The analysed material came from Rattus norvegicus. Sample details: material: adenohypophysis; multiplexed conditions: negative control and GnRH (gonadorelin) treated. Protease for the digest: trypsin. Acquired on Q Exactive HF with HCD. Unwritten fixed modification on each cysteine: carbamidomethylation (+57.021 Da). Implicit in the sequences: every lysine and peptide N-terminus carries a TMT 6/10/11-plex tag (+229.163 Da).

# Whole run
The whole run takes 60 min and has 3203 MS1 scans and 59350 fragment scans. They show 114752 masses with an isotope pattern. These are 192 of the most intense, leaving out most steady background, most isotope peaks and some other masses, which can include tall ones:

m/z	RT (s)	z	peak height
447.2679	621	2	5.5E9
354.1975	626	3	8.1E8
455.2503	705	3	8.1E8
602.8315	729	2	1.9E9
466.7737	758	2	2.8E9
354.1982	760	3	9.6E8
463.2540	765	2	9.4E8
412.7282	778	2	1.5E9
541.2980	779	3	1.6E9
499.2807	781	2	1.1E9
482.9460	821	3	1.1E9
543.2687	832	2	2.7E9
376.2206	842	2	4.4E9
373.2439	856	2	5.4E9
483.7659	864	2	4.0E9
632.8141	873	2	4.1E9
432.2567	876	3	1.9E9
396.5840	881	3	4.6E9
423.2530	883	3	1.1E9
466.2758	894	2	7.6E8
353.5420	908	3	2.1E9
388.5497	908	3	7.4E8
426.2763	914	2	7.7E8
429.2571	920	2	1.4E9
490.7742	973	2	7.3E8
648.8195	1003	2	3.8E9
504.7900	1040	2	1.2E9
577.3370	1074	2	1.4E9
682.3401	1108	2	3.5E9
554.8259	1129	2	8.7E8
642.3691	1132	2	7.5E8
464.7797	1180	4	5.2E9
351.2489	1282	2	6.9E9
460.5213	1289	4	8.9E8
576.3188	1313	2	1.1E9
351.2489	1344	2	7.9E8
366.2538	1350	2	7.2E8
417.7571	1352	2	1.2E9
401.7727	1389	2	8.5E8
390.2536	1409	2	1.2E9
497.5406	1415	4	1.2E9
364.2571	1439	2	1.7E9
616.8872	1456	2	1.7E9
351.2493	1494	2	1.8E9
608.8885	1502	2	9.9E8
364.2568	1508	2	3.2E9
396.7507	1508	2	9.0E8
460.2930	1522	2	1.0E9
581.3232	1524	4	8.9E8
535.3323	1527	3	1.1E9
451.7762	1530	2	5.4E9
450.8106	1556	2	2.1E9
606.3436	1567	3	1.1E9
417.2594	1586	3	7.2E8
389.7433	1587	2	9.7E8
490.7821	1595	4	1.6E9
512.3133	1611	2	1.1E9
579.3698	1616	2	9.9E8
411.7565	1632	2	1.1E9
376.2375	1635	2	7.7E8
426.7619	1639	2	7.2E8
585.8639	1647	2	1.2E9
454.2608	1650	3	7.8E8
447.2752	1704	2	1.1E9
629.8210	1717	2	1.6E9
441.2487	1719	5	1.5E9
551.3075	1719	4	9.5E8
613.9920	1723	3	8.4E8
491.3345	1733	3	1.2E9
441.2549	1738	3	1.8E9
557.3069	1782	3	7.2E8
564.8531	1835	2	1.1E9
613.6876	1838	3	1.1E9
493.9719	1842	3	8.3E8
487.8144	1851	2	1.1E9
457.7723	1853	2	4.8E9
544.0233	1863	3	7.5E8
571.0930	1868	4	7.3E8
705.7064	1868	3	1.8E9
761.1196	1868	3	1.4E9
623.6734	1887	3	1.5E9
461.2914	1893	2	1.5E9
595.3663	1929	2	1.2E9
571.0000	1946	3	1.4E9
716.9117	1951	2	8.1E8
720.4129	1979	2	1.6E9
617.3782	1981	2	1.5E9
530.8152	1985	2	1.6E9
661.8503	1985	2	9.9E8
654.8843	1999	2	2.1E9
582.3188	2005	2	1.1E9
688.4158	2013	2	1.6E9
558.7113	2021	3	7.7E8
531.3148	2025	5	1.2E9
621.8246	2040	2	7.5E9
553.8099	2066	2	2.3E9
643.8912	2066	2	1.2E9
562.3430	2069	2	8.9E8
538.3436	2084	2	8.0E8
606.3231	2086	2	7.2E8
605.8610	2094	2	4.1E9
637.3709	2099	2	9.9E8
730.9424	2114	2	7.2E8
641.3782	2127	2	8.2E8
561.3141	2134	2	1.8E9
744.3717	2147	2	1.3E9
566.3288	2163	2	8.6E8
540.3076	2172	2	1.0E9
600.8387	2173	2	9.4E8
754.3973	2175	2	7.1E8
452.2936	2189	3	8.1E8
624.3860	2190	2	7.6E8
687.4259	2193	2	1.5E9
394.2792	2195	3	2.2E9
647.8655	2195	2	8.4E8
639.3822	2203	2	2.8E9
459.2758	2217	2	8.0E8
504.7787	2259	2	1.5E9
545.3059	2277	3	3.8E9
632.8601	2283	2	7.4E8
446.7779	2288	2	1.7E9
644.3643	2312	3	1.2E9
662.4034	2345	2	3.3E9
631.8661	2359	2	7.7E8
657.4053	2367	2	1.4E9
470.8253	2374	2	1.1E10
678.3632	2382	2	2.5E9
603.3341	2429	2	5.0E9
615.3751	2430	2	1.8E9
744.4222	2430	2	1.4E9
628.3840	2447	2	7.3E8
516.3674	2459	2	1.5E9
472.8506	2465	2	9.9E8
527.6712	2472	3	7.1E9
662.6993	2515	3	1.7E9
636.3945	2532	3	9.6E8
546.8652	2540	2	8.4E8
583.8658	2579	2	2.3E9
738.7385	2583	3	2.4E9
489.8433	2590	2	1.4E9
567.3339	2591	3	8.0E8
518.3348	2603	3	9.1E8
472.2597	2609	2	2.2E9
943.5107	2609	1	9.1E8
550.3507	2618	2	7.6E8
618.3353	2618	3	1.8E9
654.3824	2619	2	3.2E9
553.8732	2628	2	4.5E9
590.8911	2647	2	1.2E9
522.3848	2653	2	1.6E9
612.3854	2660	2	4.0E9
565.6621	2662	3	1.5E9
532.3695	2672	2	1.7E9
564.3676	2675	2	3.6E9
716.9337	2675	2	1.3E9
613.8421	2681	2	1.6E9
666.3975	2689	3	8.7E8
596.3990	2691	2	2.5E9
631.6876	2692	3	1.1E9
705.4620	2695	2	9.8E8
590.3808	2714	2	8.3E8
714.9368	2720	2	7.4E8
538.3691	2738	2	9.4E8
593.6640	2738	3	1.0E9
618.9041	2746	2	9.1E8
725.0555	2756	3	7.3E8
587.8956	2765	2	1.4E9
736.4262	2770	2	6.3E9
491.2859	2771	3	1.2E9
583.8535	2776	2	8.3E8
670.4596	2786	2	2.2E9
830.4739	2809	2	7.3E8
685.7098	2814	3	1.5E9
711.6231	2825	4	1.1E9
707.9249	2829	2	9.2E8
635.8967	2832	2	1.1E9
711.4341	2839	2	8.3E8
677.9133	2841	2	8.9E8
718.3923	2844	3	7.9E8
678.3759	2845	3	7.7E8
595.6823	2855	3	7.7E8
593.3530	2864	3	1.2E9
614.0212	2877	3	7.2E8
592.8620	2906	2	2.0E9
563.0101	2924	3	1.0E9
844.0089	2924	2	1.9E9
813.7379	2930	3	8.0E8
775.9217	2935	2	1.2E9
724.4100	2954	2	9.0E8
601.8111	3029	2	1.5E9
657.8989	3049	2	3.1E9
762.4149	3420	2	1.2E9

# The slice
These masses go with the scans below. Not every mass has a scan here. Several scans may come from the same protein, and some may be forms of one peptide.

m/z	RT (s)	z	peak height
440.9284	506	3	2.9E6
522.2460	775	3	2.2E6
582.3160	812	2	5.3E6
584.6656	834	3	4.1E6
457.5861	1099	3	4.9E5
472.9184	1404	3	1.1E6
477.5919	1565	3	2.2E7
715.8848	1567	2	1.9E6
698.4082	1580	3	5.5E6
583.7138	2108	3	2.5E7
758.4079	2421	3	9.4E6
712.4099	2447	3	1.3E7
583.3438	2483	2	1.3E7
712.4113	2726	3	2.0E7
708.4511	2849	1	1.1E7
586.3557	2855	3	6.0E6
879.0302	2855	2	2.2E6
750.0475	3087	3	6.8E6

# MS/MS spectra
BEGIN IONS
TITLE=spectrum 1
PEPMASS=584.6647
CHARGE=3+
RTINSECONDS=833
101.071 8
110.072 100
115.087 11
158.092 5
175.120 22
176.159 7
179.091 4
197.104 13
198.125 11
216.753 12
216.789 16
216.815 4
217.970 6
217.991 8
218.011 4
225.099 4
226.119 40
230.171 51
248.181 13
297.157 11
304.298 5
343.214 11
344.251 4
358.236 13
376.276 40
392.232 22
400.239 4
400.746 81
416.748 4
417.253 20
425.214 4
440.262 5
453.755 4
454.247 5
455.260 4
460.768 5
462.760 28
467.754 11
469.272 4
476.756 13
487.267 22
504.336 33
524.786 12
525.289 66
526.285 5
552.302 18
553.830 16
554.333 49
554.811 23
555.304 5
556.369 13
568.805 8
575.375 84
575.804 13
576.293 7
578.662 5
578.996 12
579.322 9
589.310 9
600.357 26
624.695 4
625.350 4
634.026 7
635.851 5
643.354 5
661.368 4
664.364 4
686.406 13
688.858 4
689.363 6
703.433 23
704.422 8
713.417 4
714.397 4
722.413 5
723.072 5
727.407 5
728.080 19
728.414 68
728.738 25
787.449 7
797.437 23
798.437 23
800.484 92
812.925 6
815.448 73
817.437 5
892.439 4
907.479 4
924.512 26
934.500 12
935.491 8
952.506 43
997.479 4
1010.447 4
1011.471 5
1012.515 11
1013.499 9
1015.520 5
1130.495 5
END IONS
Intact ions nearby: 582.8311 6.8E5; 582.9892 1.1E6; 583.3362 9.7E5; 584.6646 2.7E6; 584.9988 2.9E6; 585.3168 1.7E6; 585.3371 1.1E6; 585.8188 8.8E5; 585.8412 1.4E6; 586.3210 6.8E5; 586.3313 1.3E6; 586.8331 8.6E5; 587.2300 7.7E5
Assignments:
376.28,y1
504.34,y2
575.38,y3
703.43,y4
800.48,y5
400.75,y5²⁺
469.27,y6²⁺
358.24,b1
487.27,b2
600.36,b3
728.41,b4
815.45,b5
952.51,b6
476.76,b6²⁺
525.29,b7²⁺
589.31,b8²⁺
688.86,b10²⁺
686.41,y4-NH3
392.23,y5-NH3²⁺
460.77,y6-NH3²⁺
689.36,y10-NH3²⁺
797.44,b5-H2O
934.50,b6-H2O
935.49,b6-NH3
467.75,b6-H2O²⁺
787.45,a5
924.51,a6
578.66,parent-H2O³⁺
579.00,parent-NH3³⁺
197.10,internal SH-CO
198.13,internal PQ-CO
225.10,internal SH
226.12,internal PQ
297.16,internal PQA
425.21,internal PQAQ
101.07,imm. Q
110.07,imm. H
230.17,cleaved tag
798.44,b5-H2O iso1
Leading candidate: QEIQSHPQAQK
Match confidence: 0.99
Other candidates: nothing close
From: XPC complex subunit, DNA damage recognition and repair factor (Xpc, D4A3D8)

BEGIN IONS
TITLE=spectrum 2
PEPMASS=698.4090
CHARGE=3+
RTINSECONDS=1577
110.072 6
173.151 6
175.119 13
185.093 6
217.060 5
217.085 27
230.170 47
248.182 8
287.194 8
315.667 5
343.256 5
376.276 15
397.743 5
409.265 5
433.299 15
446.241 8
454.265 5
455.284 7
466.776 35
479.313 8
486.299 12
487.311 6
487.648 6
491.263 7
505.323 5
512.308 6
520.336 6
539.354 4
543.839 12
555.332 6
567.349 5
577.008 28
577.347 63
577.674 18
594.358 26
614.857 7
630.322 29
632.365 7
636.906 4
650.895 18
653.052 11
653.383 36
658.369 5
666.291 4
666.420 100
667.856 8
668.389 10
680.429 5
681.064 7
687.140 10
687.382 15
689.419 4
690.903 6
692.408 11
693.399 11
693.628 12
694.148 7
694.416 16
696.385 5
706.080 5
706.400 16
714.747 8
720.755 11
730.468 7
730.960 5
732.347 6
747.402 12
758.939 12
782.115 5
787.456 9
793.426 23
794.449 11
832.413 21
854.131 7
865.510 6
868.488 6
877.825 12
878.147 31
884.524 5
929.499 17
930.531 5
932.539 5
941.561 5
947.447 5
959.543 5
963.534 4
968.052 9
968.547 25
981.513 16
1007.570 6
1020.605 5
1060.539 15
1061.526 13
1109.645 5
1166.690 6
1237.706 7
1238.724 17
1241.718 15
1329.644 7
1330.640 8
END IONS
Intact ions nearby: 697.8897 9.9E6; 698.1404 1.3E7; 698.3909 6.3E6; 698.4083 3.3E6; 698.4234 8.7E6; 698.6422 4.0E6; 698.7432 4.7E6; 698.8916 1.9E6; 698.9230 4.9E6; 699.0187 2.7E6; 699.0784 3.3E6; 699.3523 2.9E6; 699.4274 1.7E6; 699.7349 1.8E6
Assignments:
376.28,y1
433.30,y2
520.34,y3
577.35,y4
706.40,y5
793.43,y6
1007.57,y8
343.26,b1
479.31,b4²⁺
543.84,b5²⁺
594.36,b6²⁺
650.90,b7²⁺
694.42,b8²⁺
758.94,b9²⁺
787.46,b10²⁺
692.41,parent-H2O³⁺
230.17,cleaved tag
Leading candidate: IKQEETLSEGSGK
Match confidence: 0.99
Other candidates: nothing close
From: XPC complex subunit, DNA damage recognition and repair factor (Xpc, D4A3D8)

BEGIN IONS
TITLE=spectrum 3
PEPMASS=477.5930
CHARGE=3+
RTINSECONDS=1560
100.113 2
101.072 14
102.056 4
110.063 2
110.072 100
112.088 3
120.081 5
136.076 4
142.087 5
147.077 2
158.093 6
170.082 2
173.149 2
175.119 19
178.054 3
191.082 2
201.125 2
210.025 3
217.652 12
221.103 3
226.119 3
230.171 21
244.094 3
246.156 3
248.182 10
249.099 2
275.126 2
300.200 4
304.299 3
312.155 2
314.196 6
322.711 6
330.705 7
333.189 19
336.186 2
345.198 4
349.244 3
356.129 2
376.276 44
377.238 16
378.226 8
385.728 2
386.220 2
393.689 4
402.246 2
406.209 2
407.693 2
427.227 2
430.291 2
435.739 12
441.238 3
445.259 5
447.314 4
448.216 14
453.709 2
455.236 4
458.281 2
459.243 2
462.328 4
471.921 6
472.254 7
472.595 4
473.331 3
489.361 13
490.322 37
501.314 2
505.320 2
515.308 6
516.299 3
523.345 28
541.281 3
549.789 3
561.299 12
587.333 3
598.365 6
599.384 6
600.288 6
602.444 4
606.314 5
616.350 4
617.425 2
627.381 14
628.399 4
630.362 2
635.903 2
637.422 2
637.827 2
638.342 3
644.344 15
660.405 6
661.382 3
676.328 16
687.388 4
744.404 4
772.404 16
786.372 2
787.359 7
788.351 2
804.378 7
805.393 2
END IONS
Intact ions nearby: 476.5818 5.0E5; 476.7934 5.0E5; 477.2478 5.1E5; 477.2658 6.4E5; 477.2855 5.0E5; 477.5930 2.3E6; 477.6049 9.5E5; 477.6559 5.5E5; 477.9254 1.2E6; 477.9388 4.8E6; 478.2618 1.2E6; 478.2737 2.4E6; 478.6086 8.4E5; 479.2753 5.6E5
Assignments:
175.12,y1
246.16,y2
333.19,y3
448.22,y4
561.30,y5
676.33,y6
804.38,y7
377.24,b1
490.32,b2
627.38,b3
314.20,b3²⁺
378.23,b4²⁺
435.74,b5²⁺
549.79,b7²⁺
158.09,y1-NH3
786.37,y7-H2O
787.36,y7-NH3
393.69,y7-H2O²⁺
427.23,b5-NH3²⁺
541.28,b7-NH3²⁺
349.24,a1
462.33,a2
599.38,a3
471.92,parent-NH3³⁺
244.09,internal QD
101.07,imm. Q
110.07,imm. H
112.09,imm. R-NH3
120.08,imm. F
230.17,cleaved tag
472.25,parent-NH3³⁺ iso1
Leading candidate: FLHQDIDSAR
Match confidence: 0.99
Other candidates: nothing close
From: Cation-independent mannose-6-phosphate receptor (Igf2r, G3V824)

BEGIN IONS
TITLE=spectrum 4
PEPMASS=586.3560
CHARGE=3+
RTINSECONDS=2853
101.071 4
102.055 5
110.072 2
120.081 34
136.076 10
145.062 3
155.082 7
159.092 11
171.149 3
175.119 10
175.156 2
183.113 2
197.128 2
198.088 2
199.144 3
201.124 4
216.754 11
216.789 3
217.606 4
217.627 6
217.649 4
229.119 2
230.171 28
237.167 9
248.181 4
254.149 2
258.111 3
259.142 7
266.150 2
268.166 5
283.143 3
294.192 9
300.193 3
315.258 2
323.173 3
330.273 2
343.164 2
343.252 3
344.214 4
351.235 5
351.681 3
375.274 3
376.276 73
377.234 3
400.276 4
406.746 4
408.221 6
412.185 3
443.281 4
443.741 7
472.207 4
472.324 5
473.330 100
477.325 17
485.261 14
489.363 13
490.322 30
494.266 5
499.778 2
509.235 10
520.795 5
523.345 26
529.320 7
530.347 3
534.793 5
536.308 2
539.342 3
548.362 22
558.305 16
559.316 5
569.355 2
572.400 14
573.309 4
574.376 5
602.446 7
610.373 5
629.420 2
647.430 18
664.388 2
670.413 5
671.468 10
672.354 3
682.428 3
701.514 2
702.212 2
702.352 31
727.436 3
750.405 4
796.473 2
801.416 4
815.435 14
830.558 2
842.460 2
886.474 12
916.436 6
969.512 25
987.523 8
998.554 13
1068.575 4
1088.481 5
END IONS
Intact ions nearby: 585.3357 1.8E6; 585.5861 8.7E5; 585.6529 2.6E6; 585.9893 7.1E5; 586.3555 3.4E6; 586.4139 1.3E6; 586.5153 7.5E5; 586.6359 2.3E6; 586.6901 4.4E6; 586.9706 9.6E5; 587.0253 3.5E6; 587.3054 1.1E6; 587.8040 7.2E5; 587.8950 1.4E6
Assignments:
376.28,y1
473.33,y2
237.17,y2²⁺
572.40,y3
671.47,y4
573.31,b3
702.35,b4
815.44,b5
886.47,b6
987.52,b7
969.51,b7-H2O
1068.58,b8-H2O
300.19,internal TVV
102.06,imm. E
230.17,cleaved tag
Leading candidate: DVEEIATVVVPK
Match confidence: 0.99
Other candidates: nothing close
From: Protein LLP homolog (Llph, F7FF98)

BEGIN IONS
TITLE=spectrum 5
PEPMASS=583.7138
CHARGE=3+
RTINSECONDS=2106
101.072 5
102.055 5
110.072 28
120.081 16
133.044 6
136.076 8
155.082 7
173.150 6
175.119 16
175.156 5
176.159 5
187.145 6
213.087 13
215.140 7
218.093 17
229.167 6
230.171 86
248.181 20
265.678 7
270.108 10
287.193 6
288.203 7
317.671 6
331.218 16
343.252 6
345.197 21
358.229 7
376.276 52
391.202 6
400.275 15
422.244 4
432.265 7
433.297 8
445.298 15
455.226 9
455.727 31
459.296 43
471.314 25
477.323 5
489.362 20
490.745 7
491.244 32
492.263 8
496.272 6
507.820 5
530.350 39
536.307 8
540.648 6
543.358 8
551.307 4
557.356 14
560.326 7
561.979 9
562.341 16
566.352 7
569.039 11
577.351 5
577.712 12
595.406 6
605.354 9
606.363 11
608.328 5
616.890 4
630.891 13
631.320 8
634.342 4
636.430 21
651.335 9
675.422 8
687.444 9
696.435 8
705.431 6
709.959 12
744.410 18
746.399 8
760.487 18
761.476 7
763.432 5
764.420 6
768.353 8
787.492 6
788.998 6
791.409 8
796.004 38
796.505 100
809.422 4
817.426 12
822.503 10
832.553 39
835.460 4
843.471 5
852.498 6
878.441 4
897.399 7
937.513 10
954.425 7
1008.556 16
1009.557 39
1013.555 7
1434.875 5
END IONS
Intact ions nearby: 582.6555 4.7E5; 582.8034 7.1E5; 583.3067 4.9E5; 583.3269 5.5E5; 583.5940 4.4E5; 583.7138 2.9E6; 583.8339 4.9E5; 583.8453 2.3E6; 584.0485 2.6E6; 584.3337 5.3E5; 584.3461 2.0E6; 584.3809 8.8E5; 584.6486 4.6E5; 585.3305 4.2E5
Assignments:
376.28,y1
489.36,y2
636.43,y3
832.55,y5
595.41,y6²⁺
709.96,y8²⁺
331.22,b1
432.27,b2
560.33,b3
459.30,b4²⁺
507.82,b5²⁺
557.36,b6²⁺
630.89,b7²⁺
577.71,parent-H2O³⁺
101.07,imm. Q
120.08,imm. F
230.17,cleaved tag
Leading candidate: TTQKPVFLK
Match confidence: 0.99
Other candidates: nothing close
From: Cation-independent mannose-6-phosphate receptor (Igf2r, G3V824)

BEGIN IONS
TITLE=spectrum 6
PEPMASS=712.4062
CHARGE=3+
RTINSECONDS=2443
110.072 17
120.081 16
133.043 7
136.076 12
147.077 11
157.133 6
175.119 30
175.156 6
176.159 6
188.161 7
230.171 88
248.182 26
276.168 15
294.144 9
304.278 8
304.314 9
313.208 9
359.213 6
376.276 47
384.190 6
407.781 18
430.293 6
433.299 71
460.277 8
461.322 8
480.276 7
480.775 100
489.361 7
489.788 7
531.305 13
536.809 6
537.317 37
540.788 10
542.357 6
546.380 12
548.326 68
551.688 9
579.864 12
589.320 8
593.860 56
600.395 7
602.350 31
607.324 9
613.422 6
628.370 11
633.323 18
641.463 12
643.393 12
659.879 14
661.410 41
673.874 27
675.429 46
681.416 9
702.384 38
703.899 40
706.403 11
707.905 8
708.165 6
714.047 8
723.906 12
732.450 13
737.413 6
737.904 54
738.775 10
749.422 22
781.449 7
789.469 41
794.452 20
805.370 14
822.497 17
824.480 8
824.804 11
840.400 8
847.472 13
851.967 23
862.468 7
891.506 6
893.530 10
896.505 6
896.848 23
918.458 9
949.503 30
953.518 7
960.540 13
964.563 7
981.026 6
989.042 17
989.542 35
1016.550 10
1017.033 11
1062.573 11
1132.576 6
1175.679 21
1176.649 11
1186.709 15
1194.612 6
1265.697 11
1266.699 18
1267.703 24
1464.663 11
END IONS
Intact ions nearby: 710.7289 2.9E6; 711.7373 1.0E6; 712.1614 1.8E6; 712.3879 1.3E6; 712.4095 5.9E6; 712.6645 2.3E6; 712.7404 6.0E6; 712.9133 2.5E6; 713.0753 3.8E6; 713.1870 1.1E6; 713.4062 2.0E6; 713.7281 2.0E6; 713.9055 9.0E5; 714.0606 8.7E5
Assignments:
376.28,y1
433.30,y2
548.33,y3
661.41,y4
732.45,y5
789.47,y6
949.50,y7
1062.57,y8
1175.68,y9
359.21,b1
960.54,b4
480.78,b4²⁺
537.32,b5²⁺
1186.71,b6
593.86,b6²⁺
673.87,b7²⁺
702.38,b8²⁺
737.90,b9²⁺
794.45,b10²⁺
851.97,b11²⁺
531.31,y3-NH3
643.39,y4-H2O
706.40,parent-H2O³⁺
133.04,imm. C(cam)
230.17,cleaved tag
Leading candidate: EKEDLLCGAIDGK
Match confidence: 0.99
Other candidates: nothing close
From: Cation-independent mannose-6-phosphate receptor (Igf2r, G3V824)

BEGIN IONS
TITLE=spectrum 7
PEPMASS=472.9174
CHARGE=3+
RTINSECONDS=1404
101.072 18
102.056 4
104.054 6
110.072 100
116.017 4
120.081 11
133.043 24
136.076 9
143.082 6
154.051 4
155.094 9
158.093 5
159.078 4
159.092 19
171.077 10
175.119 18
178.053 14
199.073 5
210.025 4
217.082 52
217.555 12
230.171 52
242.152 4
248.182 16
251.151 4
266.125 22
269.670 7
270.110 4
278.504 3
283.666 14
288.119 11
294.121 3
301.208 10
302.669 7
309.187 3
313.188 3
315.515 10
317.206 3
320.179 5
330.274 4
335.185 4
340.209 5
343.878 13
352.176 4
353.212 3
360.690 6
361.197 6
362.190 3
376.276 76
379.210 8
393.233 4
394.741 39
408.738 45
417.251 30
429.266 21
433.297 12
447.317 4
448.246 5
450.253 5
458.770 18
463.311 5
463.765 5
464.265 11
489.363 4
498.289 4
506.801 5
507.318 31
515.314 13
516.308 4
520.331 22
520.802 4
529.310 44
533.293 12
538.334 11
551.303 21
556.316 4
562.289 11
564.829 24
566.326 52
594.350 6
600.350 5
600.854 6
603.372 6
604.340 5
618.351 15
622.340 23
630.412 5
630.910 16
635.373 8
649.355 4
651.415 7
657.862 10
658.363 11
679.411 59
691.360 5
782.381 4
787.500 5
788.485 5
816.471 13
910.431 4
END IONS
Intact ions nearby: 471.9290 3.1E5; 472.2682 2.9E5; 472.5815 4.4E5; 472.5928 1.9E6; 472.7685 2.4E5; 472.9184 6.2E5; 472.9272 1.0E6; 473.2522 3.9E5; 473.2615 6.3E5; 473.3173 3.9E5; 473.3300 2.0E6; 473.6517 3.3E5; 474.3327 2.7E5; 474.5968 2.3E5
Assignments:
376.28,y1
507.32,y2
635.37,y3
393.23,b1
551.30,b3
622.34,b4
910.43,b6
618.35,y3-NH3
533.29,b3-H2O
101.07,imm. Q
104.05,imm. M
133.04,imm. C(cam)
136.08,imm. Y
230.17,cleaved tag
Leading candidate: YASACQMK
Match confidence: 0.99
Other candidates: nothing close
From: Cation-independent mannose-6-phosphate receptor (Igf2r, G3V824)

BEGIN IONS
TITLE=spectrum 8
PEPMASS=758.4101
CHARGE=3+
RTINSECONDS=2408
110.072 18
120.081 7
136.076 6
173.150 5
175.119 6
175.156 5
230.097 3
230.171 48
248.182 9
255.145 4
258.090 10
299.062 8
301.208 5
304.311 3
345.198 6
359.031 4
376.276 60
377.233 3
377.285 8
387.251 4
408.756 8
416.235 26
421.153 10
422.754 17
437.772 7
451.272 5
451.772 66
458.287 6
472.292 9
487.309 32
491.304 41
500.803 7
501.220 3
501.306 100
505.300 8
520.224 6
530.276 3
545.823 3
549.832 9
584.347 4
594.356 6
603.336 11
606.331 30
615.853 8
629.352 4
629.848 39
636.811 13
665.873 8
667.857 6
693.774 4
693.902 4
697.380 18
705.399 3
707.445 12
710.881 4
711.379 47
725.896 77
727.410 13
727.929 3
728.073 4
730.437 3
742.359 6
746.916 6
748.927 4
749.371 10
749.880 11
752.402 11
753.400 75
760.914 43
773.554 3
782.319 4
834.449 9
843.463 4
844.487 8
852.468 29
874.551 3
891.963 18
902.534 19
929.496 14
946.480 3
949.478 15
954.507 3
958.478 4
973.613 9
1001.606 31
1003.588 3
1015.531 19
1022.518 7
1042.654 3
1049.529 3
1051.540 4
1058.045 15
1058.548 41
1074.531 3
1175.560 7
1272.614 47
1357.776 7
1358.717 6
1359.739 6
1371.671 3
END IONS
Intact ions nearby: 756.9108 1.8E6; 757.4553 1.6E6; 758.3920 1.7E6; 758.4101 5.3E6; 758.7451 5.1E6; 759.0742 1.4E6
Assignments:
376.28,y1
491.30,y2
606.33,y3
753.40,y4
852.47,y5
1015.53,y6
1175.56,y7
1272.61,y8
636.81,y8²⁺
929.50,y11²⁺
301.21,b1
416.24,b2
387.25,b3²⁺
902.53,b4
451.77,b4²⁺
1001.61,b5
501.31,b5²⁺
549.83,b6²⁺
629.85,b7²⁺
711.38,b8²⁺
760.91,b9²⁺
834.45,b10²⁺
891.96,b11²⁺
949.48,b12²⁺
742.36,y10-NH3²⁺
973.61,a5
752.40,parent-H2O³⁺
230.10,internal PC-CO
258.09,internal PC
421.15,internal PCY
487.31,internal KE
520.22,internal VPCY
782.32,internal PCYVFD
120.08,imm. F
136.08,imm. Y
230.17,cleaved tag
Leading candidate: ADKEVPCYVFDDK
Match confidence: 0.99
Other candidates: nothing close
From: Cation-independent mannose-6-phosphate receptor (Igf2r, G3V824)

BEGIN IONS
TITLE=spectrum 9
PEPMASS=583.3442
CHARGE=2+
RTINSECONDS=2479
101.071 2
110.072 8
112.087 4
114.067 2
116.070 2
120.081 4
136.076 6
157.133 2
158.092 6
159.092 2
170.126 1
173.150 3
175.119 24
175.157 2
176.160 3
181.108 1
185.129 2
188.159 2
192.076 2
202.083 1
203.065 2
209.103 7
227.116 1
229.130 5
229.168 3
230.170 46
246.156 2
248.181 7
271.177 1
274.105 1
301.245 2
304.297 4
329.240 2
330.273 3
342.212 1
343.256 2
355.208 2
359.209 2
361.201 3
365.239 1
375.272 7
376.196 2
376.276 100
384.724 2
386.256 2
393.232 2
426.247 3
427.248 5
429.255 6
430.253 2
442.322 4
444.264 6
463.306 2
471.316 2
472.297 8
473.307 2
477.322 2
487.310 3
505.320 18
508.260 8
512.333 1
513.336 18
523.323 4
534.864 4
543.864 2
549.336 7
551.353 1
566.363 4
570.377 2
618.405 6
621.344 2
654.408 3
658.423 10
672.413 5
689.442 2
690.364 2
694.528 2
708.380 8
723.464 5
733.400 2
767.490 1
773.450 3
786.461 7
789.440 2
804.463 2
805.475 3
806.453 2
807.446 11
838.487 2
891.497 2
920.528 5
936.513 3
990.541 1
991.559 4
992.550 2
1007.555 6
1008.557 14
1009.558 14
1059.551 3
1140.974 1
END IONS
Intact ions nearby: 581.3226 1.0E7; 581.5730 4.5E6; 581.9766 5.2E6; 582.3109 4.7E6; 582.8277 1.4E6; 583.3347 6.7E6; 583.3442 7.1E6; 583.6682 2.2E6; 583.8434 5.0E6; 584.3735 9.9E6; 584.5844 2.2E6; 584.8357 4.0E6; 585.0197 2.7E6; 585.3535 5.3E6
Assignments:
175.12,y1
246.16,y2
658.42,y6
773.45,y7
393.23,b1
508.26,b2
621.34,b3
708.38,b4
807.45,b5
920.53,b6
991.56,b7
158.09,y1-NH3
229.13,y2-NH3
342.21,y3-NH3
690.36,b4-H2O
789.44,b5-H2O
365.24,a1
112.09,imm. R-NH3
136.08,imm. Y
230.17,cleaved tag
Leading candidate: YDLSVLAR
Match confidence: 0.99
Other candidates: nothing close
From: Cation-independent mannose-6-phosphate receptor (Igf2r, G3V824)

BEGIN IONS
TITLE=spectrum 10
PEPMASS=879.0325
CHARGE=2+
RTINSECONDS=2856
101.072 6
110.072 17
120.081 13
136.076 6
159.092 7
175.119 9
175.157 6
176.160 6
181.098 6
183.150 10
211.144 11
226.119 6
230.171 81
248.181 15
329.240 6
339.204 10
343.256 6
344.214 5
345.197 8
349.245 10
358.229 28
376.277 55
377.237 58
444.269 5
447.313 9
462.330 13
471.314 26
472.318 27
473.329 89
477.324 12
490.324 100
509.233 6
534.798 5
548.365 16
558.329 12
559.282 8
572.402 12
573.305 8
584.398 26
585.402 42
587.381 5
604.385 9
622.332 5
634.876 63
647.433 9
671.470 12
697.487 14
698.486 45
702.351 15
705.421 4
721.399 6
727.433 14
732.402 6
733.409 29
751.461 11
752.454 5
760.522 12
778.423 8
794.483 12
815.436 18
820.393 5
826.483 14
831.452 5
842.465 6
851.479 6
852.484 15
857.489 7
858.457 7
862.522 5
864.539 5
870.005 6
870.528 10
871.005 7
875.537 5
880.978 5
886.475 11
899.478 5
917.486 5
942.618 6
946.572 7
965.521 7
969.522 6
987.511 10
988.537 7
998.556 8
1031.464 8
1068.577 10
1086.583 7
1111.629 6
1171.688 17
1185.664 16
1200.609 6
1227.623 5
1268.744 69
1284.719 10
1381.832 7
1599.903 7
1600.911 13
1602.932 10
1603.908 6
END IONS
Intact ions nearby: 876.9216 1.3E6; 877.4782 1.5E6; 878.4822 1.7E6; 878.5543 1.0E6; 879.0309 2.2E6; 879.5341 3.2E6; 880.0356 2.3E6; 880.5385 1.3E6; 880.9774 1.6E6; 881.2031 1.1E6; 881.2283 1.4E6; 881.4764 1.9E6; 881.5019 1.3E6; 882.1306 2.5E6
Same neutral mass as scan 4, in a different charge state and at about the same time. The peaks in common include that scan's b4, b5, b6, b7, y1, y2, y3 and y4.
Assignments:
376.28,y1
473.33,y2
572.40,y3
671.47,y4
942.62,y7
345.20,b1
444.27,b2
573.31,b3
702.35,b4
815.44,b5
886.48,b6
987.51,b7
1086.58,b8
1185.66,b9
1284.72,b10
969.52,b7-H2O
1068.58,b8-H2O
870.01,parent-H2O²⁺
870.53,parent-NH3²⁺
230.17,cleaved tag
Leading candidate: DVEEIATVVVPK
Match confidence: 0.99
Other candidates: nothing close
From: Protein LLP homolog (Llph, F7FF98)

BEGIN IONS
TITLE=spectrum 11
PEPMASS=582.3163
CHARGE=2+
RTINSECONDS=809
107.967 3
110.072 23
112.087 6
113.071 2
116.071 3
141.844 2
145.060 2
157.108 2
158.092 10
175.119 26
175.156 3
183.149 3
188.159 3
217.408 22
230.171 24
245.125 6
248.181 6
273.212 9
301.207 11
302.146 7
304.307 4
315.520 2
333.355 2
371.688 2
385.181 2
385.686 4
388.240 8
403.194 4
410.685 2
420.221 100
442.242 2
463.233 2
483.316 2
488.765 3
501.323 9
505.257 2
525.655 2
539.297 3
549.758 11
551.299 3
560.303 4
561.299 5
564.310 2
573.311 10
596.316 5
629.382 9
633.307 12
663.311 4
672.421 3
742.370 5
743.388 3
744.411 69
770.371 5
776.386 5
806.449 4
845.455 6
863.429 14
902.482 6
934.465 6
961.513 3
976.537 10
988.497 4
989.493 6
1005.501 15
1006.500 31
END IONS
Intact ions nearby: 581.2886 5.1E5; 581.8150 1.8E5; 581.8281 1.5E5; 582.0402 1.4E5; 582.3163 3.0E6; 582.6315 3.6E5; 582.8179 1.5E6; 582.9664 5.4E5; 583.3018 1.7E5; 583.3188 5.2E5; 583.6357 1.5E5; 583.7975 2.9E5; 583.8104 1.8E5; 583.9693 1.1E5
Assignments:
175.12,y1
420.22,y4
663.31,y6
776.39,y7
863.43,y8
301.21,b1
388.24,b2
501.32,b3
629.38,b4
744.41,b5
845.46,b6
902.48,b7
157.11,y1-H2O
158.09,y1-NH3
245.13,y2-NH3
302.15,y3-NH3
403.19,y4-NH3
483.32,b3-H2O
273.21,a1
573.31,parent-H2O²⁺
145.06,internal GS
112.09,imm. R-NH3
230.17,cleaved tag
Leading candidate: ASLQDTGSR
Match confidence: 0.99
Other candidates: nothing close
From: Zinc finger and SCAN domain containing 21 (Zscan21, Q6AXN8)

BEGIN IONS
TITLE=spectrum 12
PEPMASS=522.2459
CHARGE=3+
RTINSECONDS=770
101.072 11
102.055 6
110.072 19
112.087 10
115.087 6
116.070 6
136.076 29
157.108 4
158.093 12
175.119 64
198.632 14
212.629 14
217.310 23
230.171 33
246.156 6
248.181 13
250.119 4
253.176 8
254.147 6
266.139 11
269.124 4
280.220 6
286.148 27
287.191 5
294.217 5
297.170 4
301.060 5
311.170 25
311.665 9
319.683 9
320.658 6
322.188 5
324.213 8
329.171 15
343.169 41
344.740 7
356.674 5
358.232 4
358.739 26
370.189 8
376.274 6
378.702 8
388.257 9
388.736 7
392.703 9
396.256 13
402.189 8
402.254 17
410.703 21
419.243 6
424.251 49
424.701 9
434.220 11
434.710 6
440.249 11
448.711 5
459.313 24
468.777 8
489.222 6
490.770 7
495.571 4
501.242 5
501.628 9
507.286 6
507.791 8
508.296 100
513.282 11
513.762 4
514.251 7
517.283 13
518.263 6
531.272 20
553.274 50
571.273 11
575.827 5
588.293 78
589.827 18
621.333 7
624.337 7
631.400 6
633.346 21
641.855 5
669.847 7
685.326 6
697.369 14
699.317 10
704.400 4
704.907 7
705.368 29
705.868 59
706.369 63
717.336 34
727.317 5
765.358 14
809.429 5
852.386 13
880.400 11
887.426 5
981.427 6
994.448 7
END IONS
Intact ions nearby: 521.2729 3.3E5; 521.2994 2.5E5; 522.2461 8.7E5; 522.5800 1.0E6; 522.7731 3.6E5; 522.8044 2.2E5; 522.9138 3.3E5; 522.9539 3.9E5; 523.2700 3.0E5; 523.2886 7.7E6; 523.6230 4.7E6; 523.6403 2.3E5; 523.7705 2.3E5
Assignments:
175.12,y1
246.16,y2
434.22,y4
531.27,y5
266.14,y5²⁺
588.29,y6
717.34,y7
880.40,y8
994.45,y9
287.19,b1
424.25,b2
212.63,b2²⁺
286.15,b3²⁺
685.33,b4
343.17,b4²⁺
424.70,b5²⁺
489.22,b6²⁺
157.11,y1-H2O
158.09,y1-NH3
514.25,y5-NH3
507.29,b3-CH4SO
553.27,b3-H2O
621.33,b4-CH4SO
396.26,a2
102.06,imm. E
110.07,imm. H
112.09,imm. R-NH3
136.08,imm. Y
230.17,cleaved tag
Leading candidate: GHM(ox)NYEGPGMAR
Match confidence: 0.99
Other candidates: nothing close
From: Serine/threonine-protein kinase WNK1 (Wnk1, Q9JIH7)

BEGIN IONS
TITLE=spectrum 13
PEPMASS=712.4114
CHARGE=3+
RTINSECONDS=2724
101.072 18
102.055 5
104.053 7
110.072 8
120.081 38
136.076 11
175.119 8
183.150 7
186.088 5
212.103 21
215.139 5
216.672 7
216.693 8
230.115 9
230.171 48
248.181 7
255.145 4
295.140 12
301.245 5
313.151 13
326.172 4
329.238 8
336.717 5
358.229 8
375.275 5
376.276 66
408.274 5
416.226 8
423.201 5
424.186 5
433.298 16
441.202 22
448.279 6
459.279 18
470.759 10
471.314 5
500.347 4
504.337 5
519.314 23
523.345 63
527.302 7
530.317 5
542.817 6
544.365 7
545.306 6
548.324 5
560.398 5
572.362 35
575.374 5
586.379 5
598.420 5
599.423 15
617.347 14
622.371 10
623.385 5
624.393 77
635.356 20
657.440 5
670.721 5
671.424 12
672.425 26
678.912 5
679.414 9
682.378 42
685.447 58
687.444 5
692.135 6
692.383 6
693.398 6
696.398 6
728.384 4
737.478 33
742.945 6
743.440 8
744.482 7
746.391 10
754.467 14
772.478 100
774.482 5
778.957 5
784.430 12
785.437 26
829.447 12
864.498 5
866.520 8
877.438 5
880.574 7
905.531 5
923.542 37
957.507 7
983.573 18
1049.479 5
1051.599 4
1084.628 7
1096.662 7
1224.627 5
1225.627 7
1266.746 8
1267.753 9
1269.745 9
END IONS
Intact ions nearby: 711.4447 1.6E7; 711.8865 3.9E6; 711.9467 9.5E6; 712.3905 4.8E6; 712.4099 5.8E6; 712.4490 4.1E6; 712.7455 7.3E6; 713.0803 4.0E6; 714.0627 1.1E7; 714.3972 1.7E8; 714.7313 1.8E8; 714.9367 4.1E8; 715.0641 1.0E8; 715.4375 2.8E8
Assignments:
376.28,y1
523.35,y2
624.39,y3
737.48,y4
866.52,y5
923.54,y6
1051.60,y7
682.38,y10²⁺
459.28,b2
572.36,b3
685.45,b4
772.48,b5
983.57,b7
1084.63,b8
905.53,y6-H2O
754.47,b5-H2O
544.37,a3
744.48,a5
186.09,internal QG
212.10,internal PN
215.14,internal LT
230.12,internal TQ
295.14,internal PNT-H2O
313.15,internal PNT
101.07,imm. Q
102.06,imm. E
120.08,imm. F
230.17,cleaved tag
Leading candidate: TQILSPNTQGELTFK
Match confidence: 0.99
Other candidates: nothing close
From: N-acetylgalactosamine kinase (Galk2, Q5XIG6)

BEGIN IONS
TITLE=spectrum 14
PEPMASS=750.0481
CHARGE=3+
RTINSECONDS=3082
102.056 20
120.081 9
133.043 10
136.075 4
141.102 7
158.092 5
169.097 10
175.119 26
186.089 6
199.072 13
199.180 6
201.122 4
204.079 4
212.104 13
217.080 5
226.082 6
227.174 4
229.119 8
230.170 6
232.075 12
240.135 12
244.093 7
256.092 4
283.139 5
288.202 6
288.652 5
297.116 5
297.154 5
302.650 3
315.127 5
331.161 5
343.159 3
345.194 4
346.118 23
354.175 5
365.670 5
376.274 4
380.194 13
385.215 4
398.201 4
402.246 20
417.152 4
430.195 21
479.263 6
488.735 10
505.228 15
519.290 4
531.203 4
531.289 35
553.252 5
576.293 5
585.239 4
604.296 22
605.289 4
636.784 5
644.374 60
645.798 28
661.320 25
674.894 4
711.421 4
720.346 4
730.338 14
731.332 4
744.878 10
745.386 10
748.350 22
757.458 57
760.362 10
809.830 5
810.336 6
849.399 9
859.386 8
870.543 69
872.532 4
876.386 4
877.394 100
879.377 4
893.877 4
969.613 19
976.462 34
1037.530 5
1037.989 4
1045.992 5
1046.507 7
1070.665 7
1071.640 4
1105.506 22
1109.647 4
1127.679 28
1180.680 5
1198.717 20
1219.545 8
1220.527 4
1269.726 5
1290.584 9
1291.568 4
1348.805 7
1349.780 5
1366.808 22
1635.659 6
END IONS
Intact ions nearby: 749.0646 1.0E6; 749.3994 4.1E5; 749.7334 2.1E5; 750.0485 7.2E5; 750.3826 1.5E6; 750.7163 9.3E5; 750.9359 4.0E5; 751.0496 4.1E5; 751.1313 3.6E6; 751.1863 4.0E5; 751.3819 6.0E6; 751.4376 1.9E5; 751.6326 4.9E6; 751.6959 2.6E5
Assignments: no assignments
Leading candidate: unknown

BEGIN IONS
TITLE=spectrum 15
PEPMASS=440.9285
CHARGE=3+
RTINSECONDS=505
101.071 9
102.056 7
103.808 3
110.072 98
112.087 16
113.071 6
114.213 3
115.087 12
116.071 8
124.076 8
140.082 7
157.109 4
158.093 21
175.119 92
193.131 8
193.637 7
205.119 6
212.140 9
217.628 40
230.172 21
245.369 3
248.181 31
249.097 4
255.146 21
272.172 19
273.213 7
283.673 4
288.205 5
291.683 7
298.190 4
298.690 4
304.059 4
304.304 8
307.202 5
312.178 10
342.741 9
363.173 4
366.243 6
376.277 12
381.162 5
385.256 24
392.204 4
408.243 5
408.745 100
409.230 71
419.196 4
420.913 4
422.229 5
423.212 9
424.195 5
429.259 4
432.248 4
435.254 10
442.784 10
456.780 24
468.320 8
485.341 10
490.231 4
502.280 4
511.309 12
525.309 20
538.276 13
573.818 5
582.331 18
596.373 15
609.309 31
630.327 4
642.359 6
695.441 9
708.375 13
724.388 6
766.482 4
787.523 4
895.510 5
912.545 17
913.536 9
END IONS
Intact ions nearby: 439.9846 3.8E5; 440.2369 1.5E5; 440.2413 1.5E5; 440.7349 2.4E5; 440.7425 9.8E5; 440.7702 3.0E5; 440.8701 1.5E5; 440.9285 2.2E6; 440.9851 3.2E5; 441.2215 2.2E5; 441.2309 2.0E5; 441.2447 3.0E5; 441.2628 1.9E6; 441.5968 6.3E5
Assignments:
175.12,y1
272.17,y2
409.23,y3
205.12,y3²⁺
538.28,y4
609.31,y5
708.38,y6
193.64,b1²⁺
485.34,b2
307.20,b3²⁺
912.55,b6
456.78,b6²⁺
525.31,b7²⁺
157.11,y1-H2O
158.09,y1-NH3
255.15,y2-NH3
392.20,y3-NH3
596.37,b3-NH3
298.69,b3-NH3²⁺
695.44,b4-NH3
766.48,b5-NH3
895.51,b6-NH3
435.25,parent-NH3³⁺
101.07,imm. Q
102.06,imm. E
110.07,imm. H
112.09,imm. R-NH3
230.17,cleaved tag
Leading candidate: RVQVAEHPR
Match confidence: 0.99
Other candidates: nothing close
From: N-acetylgalactosamine kinase (Galk2, Q5XIG6)

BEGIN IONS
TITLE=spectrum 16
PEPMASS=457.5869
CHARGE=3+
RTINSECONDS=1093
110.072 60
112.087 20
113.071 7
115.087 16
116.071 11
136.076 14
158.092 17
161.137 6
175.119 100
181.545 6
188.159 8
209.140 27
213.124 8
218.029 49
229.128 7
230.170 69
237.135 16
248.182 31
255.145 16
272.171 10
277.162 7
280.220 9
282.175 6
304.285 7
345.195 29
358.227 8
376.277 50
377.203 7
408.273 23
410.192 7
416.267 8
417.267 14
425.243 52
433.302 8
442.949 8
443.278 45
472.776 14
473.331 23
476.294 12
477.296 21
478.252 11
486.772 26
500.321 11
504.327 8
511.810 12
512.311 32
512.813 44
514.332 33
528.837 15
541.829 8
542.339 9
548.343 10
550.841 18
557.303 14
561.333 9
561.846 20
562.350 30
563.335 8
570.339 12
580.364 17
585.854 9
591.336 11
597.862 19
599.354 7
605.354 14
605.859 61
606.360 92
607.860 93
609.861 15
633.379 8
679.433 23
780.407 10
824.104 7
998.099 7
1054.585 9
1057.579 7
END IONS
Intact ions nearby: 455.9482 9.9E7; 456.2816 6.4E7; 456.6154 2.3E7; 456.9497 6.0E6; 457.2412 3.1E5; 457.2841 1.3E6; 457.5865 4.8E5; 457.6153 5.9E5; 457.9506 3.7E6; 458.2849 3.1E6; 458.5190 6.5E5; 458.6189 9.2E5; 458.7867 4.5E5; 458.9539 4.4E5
Assignments:
376.28,y1
504.33,y2
633.38,y3
780.41,y4
377.20,b1
478.25,b2
591.34,b3
563.34,a3
230.17,cleaved tag
Leading candidate: M(ox)TIM(ox)EQK
Match confidence: 0.90
Other candidates: nothing close
From: ATP-binding cassette sub-family D member 3 (Abcd3, P16970)

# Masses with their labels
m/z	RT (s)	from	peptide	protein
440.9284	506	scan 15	RVQVAEHPR	Galk2
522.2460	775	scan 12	GHM(ox)NYEGPGMAR	Wnk1
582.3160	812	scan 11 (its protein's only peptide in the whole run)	ASLQDTGSR	Zscan21 (rests on one peptide)
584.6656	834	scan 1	QEIQSHPQAQK	Xpc
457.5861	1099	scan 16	M(ox)TIM(ox)EQK	Abcd3
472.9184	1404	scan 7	YASACQMK	Igf2r
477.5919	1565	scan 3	FLHQDIDSAR	Igf2r
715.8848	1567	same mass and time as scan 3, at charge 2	FLHQDIDSAR	Igf2r
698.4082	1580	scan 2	IKQEETLSEGSGK	Xpc
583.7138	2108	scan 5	TTQKPVFLK	Igf2r
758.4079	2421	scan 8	ADKEVPCYVFDDK	Igf2r
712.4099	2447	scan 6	EKEDLLCGAIDGK	Igf2r
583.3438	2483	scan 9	YDLSVLAR	Igf2r
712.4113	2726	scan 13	TQILSPNTQGELTFK	Galk2
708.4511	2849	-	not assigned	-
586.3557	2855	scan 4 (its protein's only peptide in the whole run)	DVEEIATVVVPK	Llph (rests on one peptide)
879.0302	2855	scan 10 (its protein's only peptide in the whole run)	DVEEIATVVVPK	Llph (rests on one peptide)
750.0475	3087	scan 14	not assigned	-

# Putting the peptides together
- Scans 1 and 2: 2 peptides of XPC complex subunit, DNA damage recognition and repair factor (Xpc, D4A3D8). These scans cover residues 450-462 and 492-502 of its 1020 residues.
- Scans 3, 5, 6, 7, 8 and 9: 6 peptides of Cation-independent mannose-6-phosphate receptor (Igf2r, G3V824). These scans cover residues 161-173, 462-474, 477-484, 818-825, 1044-1053 and 1327-1335 of its 2481 residues.
- Scans 13 and 15: 2 peptides of N-acetylgalactosamine kinase (Galk2, Q5XIG6). These scans cover residues 10-18 and 313-327 of its 458 residues.